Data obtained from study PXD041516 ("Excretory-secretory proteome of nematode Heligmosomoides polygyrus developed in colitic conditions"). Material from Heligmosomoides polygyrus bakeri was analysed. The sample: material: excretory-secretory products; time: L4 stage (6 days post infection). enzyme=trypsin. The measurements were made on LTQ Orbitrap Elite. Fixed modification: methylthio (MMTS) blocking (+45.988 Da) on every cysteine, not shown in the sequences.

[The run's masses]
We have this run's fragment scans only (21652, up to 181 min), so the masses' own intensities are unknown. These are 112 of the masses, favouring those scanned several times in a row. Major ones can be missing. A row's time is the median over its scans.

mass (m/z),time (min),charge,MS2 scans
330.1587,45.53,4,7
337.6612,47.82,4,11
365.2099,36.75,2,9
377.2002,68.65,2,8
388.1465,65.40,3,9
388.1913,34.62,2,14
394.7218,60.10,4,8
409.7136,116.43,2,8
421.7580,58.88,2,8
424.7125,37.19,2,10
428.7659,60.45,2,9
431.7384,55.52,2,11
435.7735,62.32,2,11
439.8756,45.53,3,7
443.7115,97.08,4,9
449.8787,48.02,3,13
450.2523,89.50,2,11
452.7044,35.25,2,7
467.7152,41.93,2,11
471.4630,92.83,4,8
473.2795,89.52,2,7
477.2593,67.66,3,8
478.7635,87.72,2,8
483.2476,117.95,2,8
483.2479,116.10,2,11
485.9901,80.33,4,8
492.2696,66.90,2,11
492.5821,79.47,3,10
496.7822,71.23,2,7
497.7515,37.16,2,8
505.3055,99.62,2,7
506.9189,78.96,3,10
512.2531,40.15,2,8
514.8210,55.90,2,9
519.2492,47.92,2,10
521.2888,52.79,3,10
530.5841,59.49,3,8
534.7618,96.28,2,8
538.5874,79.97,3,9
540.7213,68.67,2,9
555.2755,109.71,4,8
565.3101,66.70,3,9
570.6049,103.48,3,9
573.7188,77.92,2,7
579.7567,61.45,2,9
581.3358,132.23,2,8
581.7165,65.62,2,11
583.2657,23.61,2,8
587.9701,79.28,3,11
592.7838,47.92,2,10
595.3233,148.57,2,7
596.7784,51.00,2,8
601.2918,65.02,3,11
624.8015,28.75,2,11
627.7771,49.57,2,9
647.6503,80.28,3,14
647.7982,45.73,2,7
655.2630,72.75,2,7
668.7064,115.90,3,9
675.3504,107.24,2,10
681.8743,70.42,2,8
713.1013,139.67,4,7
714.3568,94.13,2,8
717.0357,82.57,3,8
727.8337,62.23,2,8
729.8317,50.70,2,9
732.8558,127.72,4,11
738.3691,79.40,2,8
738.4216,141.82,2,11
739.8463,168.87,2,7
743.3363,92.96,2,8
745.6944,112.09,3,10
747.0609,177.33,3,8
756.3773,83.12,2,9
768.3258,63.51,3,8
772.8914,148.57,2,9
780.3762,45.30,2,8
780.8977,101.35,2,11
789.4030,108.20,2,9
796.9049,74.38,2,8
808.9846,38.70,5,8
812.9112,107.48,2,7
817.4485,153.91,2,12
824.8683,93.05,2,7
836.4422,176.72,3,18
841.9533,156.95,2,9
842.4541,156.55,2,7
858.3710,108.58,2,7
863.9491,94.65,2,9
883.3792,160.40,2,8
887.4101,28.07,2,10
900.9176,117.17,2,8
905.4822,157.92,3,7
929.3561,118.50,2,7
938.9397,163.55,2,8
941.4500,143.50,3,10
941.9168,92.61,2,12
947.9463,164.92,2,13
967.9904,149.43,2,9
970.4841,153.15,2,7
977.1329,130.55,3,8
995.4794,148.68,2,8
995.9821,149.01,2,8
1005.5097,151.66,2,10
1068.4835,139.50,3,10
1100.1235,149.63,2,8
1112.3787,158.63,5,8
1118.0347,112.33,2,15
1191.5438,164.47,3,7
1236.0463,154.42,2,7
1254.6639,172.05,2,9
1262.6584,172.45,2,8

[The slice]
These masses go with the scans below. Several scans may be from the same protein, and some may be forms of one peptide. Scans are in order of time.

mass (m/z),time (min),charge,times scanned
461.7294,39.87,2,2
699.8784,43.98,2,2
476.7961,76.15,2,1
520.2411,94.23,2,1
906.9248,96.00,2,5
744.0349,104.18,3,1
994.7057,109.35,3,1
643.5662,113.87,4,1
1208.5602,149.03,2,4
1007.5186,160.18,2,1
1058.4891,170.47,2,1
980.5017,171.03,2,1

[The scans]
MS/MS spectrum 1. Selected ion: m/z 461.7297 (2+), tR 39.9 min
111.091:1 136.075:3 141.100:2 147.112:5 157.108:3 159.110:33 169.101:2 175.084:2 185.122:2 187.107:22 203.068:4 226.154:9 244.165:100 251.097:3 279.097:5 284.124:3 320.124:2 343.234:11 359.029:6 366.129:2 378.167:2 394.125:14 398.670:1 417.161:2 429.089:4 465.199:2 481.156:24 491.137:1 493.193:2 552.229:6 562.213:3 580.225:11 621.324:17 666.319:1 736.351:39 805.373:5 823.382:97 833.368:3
Interpretation: VSDYDVPK 0.99
Annotation: 136.075: immonium Y, 147.112: y1, 159.110: a2, 187.107: b2, 203.068: int SD, 226.154: y2-H2O, 244.165: y2, 279.097: int DY, 284.124: b3-H2O, 343.234: y3, 366.129: int SDY, 378.167: int YDV, 394.125: int DYD, 465.199: b4, 481.156: int SDYD, 493.193: int DYDV, 552.229: a5, 562.213: b5-H2O, 580.225: b5, 621.324: y5, 736.351: y6, 805.373: y7-H2O, 823.382: y7

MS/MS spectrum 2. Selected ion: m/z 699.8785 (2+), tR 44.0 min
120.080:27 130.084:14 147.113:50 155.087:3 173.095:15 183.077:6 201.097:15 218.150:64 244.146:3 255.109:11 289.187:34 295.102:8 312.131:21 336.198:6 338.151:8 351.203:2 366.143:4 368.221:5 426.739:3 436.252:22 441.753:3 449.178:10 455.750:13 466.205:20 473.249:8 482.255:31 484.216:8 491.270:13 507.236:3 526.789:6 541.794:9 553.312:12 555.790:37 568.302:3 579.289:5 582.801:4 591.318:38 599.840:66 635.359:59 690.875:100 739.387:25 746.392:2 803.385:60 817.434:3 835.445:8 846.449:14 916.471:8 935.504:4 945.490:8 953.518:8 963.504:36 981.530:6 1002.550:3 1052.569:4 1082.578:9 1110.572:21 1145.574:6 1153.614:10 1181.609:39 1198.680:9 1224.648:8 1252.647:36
Interpretation: EAPVRPNAQFAAK 0.99
Annotation: 120.080: immonium F, 130.084: y1-NH3, 147.113: y1, 173.095: a2, 183.077: b2-H2O, 218.150: y2, 289.187: y3, 436.252: y4, 473.249: b9-H2O^2, 482.255: b9^2, 553.312: b5, 555.790: b10^2, 582.801: b11-NH3^2, 599.840: y11^2, 635.359: y6, 690.875: precursor-H2O^2, 746.392: b7-H2O, 817.434: b8-H2O, 835.445: b8, 846.449: y8, 935.504: a9, 945.490: b9-H2O, 963.504: b9, 1002.550: y9, 1082.578: a10, 1110.572: b10, 1153.614: a11, 1181.609: b11, 1198.680: y11, 1224.648: a12, 1252.647: b12

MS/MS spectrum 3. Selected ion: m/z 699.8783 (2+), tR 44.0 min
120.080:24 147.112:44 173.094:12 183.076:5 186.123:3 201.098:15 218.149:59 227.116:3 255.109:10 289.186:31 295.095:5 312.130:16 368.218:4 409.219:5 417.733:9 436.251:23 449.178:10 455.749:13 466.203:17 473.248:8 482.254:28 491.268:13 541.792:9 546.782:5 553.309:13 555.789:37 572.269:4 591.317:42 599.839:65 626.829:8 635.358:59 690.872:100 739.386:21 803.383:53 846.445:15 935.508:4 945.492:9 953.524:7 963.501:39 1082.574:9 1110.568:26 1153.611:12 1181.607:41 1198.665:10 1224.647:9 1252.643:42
Same precursor as scan 2 and at about the same time. Shared peaks include scan 2's y1, y2, y3, y4, y6, y8, y11 and y11^2.
Interpretation: EAPVRPNAQFAAK 0.99
Annotation: 120.080: immonium F, 147.112: y1, 173.094: a2, 183.076: b2-H2O, 218.149: y2, 289.186: y3, 409.219: b8-H2O^2, 436.251: y4, 473.248: b9-H2O^2, 482.254: b9^2, 546.782: b10-H2O^2, 553.309: b5, 555.789: b10^2, 599.839: y11^2, 626.829: b12^2, 635.358: y6, 690.872: precursor-H2O^2, 846.445: y8, 935.508: a9, 945.492: b9-H2O, 963.501: b9, 1082.574: a10, 1110.568: b10, 1153.611: a11, 1181.607: b11, 1198.665: y11, 1224.647: a12, 1252.643: b12

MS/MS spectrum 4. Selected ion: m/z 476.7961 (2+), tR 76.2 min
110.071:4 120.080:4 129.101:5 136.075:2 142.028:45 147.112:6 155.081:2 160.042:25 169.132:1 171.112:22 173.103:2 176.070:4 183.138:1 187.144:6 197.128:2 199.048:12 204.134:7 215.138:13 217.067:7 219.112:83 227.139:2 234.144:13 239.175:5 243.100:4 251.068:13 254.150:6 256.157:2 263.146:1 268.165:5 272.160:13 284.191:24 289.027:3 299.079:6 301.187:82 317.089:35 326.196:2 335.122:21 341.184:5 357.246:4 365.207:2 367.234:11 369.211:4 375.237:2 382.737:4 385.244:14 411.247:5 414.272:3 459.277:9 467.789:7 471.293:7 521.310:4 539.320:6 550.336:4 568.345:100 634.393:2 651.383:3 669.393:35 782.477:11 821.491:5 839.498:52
Interpretation: IGLTPGLPGK 0.99
Annotation: 129.101: y1-H2O, 147.112: y1, 155.081: int PG, 171.112: b2, 187.144: int LT-CO, 197.128: int LT-H2O, 204.134: y2, 215.138: int LT, 254.150: int GLT-H2O, 268.165: int PGL, 272.160: int GLT, 301.187: y3, 326.196: y7-H2O^2, 367.234: b4-H2O, 369.211: int GLTP, 382.737: y8-H2O^2, 385.244: b4, 411.247: y9-H2O^2, 414.272: y4, 467.789: precursor-H2O^2, 471.293: y5, 521.310: b6-H2O, 539.320: b6, 568.345: y6, 634.393: b7-H2O, 651.383: y7-H2O, 669.393: y7, 782.477: y8, 821.491: y9-H2O, 839.498: y9

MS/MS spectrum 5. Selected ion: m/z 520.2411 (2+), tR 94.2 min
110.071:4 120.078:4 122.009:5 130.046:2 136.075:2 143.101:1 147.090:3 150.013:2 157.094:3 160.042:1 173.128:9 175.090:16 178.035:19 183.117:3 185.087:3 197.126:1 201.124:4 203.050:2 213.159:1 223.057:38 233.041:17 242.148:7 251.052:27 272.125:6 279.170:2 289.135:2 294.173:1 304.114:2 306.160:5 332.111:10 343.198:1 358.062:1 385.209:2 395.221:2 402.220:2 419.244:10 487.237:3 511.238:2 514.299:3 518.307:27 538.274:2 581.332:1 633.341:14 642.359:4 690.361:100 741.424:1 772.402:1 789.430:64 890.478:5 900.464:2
Interpretation: CTVGDVLMR 0.99
Annotation: 122.009: a1, 173.128: int TV-CO, 201.124: int TV, 213.159: int VL, 223.057: a2, 233.041: b2-H2O, 251.052: b2, 272.125: int VGD, 289.135: y2-NH3, 306.160: y2, 332.111: b3-H2O, 385.209: int GDVL, 395.221: y7^2, 402.220: y3-NH3, 419.244: y3, 511.238: precursor-H2O^2, 518.307: y4, 633.341: y5, 690.361: y6, 772.402: y7-NH3, 789.430: y7, 890.478: y8

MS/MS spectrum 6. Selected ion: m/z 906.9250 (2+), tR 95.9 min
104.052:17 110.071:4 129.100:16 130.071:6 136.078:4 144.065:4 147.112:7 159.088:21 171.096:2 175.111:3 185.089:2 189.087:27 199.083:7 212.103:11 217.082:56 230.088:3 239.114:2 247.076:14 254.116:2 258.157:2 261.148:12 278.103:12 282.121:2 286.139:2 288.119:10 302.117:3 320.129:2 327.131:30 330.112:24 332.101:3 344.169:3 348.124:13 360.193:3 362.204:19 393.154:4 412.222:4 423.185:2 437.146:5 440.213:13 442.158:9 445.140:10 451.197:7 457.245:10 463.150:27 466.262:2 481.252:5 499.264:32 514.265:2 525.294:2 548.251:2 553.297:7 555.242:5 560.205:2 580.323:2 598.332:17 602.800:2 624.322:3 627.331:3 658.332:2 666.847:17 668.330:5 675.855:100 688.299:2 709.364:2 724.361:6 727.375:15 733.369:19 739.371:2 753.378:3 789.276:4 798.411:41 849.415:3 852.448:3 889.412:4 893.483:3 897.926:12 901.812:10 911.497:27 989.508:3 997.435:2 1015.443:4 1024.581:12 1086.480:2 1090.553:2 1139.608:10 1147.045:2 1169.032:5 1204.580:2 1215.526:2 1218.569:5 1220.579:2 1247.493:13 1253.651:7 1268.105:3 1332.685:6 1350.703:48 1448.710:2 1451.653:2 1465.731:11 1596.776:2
Interpretation: DTMDPNDLLAEVHTNK 0.99
Annotation: 104.052: immonium M, 110.071: immonium H, 147.112: y1, 189.087: a2, 212.103: int PN, 217.082: b2, 239.114: int HT, 247.076: int MD, 320.129: a3, 327.131: int DPN, 330.112: b3-H2O, 348.124: b3, 362.204: y3, 440.213: int PNDL, 442.158: int DPND, 445.140: b4-H2O, 463.150: b4, 481.252: y4-H2O, 499.264: y4, 553.297: int PNDLL, 560.205: b5, 580.323: y5-H2O, 598.332: y5, 627.331: y11^2, 666.847: y12-H2O^2, 675.855: y12^2, 709.364: y6-H2O, 724.361: y13-H2O^2, 727.375: y6, 733.369: y13^2, 789.276: b7, 798.411: y7, 849.415: y15^2, 893.483: y8-H2O, 897.926: precursor-H2O^2, 911.497: y8, 997.435: b9-H2O, 1015.443: b9, 1024.581: y9, 1086.480: b10, 1139.608: y10, 1215.526: b11, 1253.651: y11, 1332.685: y12-H2O, 1350.703: y12, 1448.710: y13-NH3, 1451.653: b13, 1465.731: y13, 1596.776: y14

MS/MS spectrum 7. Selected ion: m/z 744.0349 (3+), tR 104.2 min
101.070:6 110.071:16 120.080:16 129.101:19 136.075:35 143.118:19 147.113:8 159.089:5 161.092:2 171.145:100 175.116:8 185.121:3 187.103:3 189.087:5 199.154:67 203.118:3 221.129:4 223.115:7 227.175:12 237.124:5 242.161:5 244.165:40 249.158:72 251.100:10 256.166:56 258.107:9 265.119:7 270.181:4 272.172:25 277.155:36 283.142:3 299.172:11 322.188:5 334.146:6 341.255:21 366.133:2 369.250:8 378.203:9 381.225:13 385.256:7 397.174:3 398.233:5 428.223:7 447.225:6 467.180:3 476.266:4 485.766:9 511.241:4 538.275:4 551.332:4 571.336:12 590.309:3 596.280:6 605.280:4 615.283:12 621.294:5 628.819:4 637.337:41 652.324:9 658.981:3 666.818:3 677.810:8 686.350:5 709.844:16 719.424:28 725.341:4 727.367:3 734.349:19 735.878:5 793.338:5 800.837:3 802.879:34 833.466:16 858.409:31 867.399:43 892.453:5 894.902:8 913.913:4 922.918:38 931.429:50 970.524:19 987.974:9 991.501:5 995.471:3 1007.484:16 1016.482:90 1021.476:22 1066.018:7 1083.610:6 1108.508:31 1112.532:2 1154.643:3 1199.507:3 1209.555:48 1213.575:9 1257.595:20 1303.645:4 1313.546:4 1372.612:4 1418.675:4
Interpretation: VVGIQEWDCAIHNPAGIHPK 0.99
Annotation: 101.070: immonium Q, 110.071: immonium H, 129.101: y1-H2O, 147.113: y1, 159.089: immonium W, 244.165: y2, 256.166: b3, 270.181: int VGI, 283.142: int NPA, 299.172: int GIQ, 322.188: int AIH, 341.255: a4, 369.250: b4, 381.225: y3, 476.266: int PAGIH, 485.766: y9^2, 551.332: y5, 652.324: y12^2, 658.981: y17^3, 709.844: y13^2, 719.424: y7, 802.879: y14^2, 833.466: y8, 867.399: y15^2, 922.918: y16-NH3^2, 931.429: y16^2, 970.524: y9, 987.974: y17^2, 1007.484: y18-H2O^2, 1016.482: y18^2, 1066.018: y19^2, 1083.610: y10, 1154.643: y11, 1303.645: y12, 1418.675: y13

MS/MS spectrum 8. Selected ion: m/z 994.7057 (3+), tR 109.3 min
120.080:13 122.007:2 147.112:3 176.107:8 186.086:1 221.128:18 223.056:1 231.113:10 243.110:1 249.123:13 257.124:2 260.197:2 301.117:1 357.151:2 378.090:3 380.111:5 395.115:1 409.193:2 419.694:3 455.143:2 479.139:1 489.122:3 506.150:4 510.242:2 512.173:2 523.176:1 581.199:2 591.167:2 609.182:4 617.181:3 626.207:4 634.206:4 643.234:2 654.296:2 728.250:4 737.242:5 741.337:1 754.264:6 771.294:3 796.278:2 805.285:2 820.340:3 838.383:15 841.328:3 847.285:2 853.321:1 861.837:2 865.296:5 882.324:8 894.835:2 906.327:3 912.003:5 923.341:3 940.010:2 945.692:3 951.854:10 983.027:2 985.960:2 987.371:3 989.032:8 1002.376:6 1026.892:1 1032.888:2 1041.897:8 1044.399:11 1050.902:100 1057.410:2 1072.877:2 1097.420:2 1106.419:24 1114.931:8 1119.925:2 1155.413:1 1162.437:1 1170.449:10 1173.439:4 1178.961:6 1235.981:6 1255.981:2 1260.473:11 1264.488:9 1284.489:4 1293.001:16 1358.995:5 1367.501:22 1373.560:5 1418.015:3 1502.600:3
Interpretation: FTCGGNQQPTGGCHELSEGCPSGSTCIK 0.99
Annotation: 120.080: immonium F, 147.112: y1, 221.128: a2, 231.113: b2-H2O, 243.110: int NQ, 249.123: b2, 257.124: int QQ, 260.197: y2, 357.151: int GGNQ, 378.090: int CGGN, 380.111: b3-H2O, 409.193: y3, 419.694: y8^2, 455.143: b4, 510.242: y4, 609.182: b6-NH3, 626.207: b6, 654.296: y6, 737.242: b7-NH3, 754.264: b7, 796.278: b15-H2O^2, 805.285: b15^2, 820.340: y15^2, 838.383: y8, 853.321: b16-NH3^2, 861.837: b16^2, 865.296: b8-NH3, 882.324: b8, 894.835: y16^2, 912.003: y26^3, 923.341: y17^2, 945.692: y27^3, 951.854: y18^2, 987.371: y9, 989.032: precursor-NH3^3, 1002.376: y19^2, 1041.897: y20-H2O^2, 1044.399: y10, 1050.902: y20^2, 1072.877: b20^2, 1106.419: y21-NH3^2, 1114.931: y21^2, 1170.449: y22-NH3^2, 1173.439: y11, 1178.961: y22^2, 1235.981: y23^2, 1255.981: y24-NH3^2, 1260.473: y12, 1264.488: y24^2, 1284.489: y25-NH3^2, 1293.001: y25^2, 1358.995: y26-NH3^2, 1367.501: y26^2, 1373.560: y13, 1418.015: y27^2, 1502.600: y14

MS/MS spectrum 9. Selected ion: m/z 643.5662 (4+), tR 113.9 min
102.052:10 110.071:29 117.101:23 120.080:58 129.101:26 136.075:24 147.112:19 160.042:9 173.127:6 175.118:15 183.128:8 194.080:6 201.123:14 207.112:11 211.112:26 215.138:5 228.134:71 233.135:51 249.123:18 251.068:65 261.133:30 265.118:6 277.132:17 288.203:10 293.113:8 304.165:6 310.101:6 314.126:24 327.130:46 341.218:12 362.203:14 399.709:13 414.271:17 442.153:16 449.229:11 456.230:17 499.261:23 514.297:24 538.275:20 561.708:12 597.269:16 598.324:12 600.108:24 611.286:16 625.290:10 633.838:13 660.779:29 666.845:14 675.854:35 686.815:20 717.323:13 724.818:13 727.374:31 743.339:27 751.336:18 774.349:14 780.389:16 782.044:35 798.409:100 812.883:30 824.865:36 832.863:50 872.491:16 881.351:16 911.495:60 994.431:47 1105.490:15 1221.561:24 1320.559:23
Relative to scan 6, the neutral mass is about 758.40 Da heavier. Recurring here: that scan's y1, y3, y4, y5, y6, y7, y8 and y12^2. Shifted by that mass: that scan's b4 to 1221.561 (b10 here).
Interpretation: VQLFDRDTMDPNDLLAEVHTNK 0.99
Annotation: 110.071: immonium H, 120.080: immonium F, 129.101: y1-H2O, 147.112: y1, 228.134: b2, 327.130: int DPN, 341.218: b3, 362.203: y3, 399.709: y7^2, 499.261: y4, 598.324: y5, 611.286: b10^2, 666.845: y12-H2O^2, 675.854: y12^2, 727.374: y6, 774.349: b13^2, 782.044: y20^3, 798.409: y7, 911.495: y8, 1221.561: b10

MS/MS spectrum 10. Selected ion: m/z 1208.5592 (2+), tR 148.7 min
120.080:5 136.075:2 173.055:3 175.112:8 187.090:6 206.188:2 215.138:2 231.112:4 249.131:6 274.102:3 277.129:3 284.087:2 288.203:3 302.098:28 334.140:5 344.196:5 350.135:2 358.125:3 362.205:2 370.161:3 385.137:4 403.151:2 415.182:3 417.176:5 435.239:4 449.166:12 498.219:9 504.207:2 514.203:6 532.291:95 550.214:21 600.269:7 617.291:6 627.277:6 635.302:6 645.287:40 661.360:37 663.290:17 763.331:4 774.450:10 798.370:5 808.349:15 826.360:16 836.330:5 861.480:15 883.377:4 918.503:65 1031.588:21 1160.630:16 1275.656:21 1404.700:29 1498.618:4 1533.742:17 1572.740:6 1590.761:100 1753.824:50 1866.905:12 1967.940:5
Interpretation: DGEFTLYGEEDEIGSIEPFLR 0.99
Annotation: 120.080: immonium F, 136.075: immonium Y, 173.055: b2, 215.138: int TL, 274.102: a3, 284.087: b3-H2O, 288.203: y2, 302.098: b3, 334.140: int GEF, 344.196: int FTL-H2O, 350.135: int YGE, 362.205: int FTL, 415.182: int DEIG, 449.166: b4, 550.214: b5, 645.287: b6-H2O, 661.360: y5, 774.450: y6, 798.370: a7, 808.349: b7-H2O, 826.360: b7, 861.480: y7, 883.377: b8, 918.503: y8, 1031.588: y9, 1160.630: y10, 1275.656: y11, 1404.700: y12, 1498.618: b13, 1533.742: y13, 1572.740: y14-H2O, 1590.761: y14, 1753.824: y15, 1866.905: y16, 1967.940: y17

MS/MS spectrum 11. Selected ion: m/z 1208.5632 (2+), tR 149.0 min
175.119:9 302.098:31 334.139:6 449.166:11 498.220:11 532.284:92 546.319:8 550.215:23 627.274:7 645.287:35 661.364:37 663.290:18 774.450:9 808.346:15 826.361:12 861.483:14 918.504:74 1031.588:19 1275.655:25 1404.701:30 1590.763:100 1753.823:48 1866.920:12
The same precursor as scan 10 and at about the same time. Shared peaks include scan 10's y7, y8, y9, y11, y12, y14, y15 and y16.
Interpretation: DGEFTLYGEEDEIGSIEPFLR 0.98
Annotation: 175.119: y1, 302.098: b3, 334.139: int GEF, 449.166: b4, 550.215: b5, 645.287: b6-H2O, 661.364: y5, 774.450: y6, 808.346: b7-H2O, 826.361: b7, 861.483: y7, 918.504: y8, 1031.588: y9, 1275.655: y11, 1404.701: y12, 1590.763: y14, 1753.823: y15, 1866.920: y16

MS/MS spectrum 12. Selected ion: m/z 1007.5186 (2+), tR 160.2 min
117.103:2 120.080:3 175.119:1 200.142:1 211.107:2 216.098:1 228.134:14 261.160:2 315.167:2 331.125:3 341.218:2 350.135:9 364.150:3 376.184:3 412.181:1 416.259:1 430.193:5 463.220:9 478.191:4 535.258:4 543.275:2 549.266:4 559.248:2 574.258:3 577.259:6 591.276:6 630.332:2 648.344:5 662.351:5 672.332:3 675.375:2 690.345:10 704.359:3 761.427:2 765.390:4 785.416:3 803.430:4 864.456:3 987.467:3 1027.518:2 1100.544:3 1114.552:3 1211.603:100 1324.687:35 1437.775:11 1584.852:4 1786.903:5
Interpretation: unidentified

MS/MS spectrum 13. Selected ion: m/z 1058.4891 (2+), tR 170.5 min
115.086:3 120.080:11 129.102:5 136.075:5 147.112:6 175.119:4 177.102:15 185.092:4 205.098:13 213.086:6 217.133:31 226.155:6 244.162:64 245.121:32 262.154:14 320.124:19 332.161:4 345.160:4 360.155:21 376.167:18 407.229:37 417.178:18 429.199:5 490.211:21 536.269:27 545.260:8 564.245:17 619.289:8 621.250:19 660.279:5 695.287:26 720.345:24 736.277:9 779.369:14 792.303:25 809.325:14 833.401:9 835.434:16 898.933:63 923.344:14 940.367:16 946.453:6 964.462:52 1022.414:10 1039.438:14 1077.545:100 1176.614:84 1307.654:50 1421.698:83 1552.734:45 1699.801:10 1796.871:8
Interpretation: GFDPFMNMVIEDAIEYPK 0.99
Annotation: 120.080: immonium F, 129.102: y1-H2O, 136.075: immonium Y, 147.112: y1, 177.102: a2, 185.092: int DP-CO, 205.098: b2, 213.086: int DP, 226.155: y2-H2O, 244.162: y2, 320.124: b3, 345.160: int NMV, 360.155: int FDP, 376.167: int PFM, 407.229: y3, 417.178: b4, 429.199: int IEDA, 490.211: int PFMN, 536.269: y4, 564.245: b5, 621.250: int PFMNM, 695.287: b6, 792.303: b7-NH3, 809.325: b7, 898.933: y15^2, 923.344: b8-NH3, 940.367: b8, 946.453: y8-H2O, 964.462: y8, 1022.414: b9-NH3, 1039.438: b9, 1077.545: y9, 1176.614: y10, 1307.654: y11, 1421.698: y12, 1552.734: y13, 1699.801: y14, 1796.871: y15

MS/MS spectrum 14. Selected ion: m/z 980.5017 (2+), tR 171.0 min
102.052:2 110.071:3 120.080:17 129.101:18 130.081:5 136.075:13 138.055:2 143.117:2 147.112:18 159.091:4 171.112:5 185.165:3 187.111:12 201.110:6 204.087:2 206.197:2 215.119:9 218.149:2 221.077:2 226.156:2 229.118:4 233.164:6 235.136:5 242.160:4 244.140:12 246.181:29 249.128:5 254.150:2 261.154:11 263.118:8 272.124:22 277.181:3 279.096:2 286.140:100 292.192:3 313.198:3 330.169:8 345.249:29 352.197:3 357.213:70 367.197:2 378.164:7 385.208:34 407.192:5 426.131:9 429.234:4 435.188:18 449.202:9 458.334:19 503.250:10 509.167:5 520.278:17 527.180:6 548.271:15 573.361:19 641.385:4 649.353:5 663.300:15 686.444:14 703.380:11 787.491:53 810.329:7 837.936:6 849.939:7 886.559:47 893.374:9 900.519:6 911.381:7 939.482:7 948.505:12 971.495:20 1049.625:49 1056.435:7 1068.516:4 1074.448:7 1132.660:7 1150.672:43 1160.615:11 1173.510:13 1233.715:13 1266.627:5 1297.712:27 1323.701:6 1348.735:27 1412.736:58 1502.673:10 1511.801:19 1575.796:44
Interpretation: IGDVYDM[Oxidation]TYVTLDIVVK 0.99
Annotation: 129.101: y1-H2O, 136.075: immonium Y, 143.117: a2, 147.112: y1, 171.112: b2, 229.118: int LD, 246.181: y2, 272.124: int GDV, 279.096: int YD, 286.140: b3, 345.249: y3, 357.213: a4, 367.197: b4-H2O, 378.164: int DVY, 385.208: b4, 426.131: int YDM[Oxidation], 429.234: int VTLD, 435.188: int GDVY, 458.334: y4, 520.278: a5, 527.180: int YDM[Oxidation]T, 548.271: b5, 573.361: y5, 649.353: y11^2, 663.300: b6, 686.444: y6, 787.491: y7, 810.329: b7, 837.936: y14^2, 886.559: y8, 893.374: b8-H2O, 911.381: b8, 948.505: precursor-CH4SO^2, 971.495: precursor-H2O^2, 1049.625: y9, 1056.435: b9-H2O, 1074.448: b9, 1132.660: y10-H2O, 1150.672: y10, 1173.510: b10, 1233.715: y11-CH4SO, 1297.712: y11, 1348.735: y12-CH4SO, 1412.736: y12, 1502.673: b13, 1511.801: y13-CH4SO, 1575.796: y13

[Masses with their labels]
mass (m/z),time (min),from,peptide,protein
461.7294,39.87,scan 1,VSDYDVPK,Transthyretin-like family protein (A0A183FP05)
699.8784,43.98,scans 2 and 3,EAPVRPNAQFAAK,Glutamate dehydrogenase (A0A183FP08)
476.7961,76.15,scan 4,IGLTPGLPGK,Glutamate dehydrogenase (A0A183FP08)
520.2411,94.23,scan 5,CTVGDVLMR,Uncharacterized protein (A0A3P7X8X1)
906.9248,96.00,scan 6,DTMDPNDLLAEVHTNK,Transthyretin-like family protein (A0A183FP05)
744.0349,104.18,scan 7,VVGIQEWDCAIHNPAGIHPK,Glutamate dehydrogenase (A0A183FP08)
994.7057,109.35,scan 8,FTCGGNQQPTGGCHELSEGCPSGSTCIK,Uncharacterized protein (A0A3P7X8X1)
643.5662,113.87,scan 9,VQLFDRDTMDPNDLLAEVHTNK,Transthyretin-like family protein (A0A183FP05)
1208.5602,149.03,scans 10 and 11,DGEFTLYGEEDEIGSIEPFLR,Transthyretin-like family protein (A0A183FP05)
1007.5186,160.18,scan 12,unassigned,-
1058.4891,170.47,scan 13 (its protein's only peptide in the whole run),GFDPFMNMVIEDAIEYPK,Small nuclear ribonucleoprotein G (A0A183GIW7) (rests on one peptide)
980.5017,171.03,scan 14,IGDVYDM[Oxidation]TYVTLDIVVK,Transthyretin-like family protein (A0A183FP05)

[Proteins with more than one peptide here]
- Scans 1, 6, 9, 10, 11 and 14: 5 peptides of Transthyretin-like family protein (HPBE_LOCUS9297, A0A183FP05). These scans cover residues 42-84, 98-105 and 108-124 of its 130 residues.
- Scans 2, 3, 4 and 7: 3 peptides of Glutamate dehydrogenase (HPBE_LOCUS9300, A0A183FP08). These scans cover residues 272-281, 306-325 and 463-475 of its 537 residues.
- Scans 5 and 8: 2 peptides of Uncharacterized protein (HPBE_LOCUS7009, A0A3P7X8X1). These scans cover residues 31-58 and 86-94 of its 144 residues.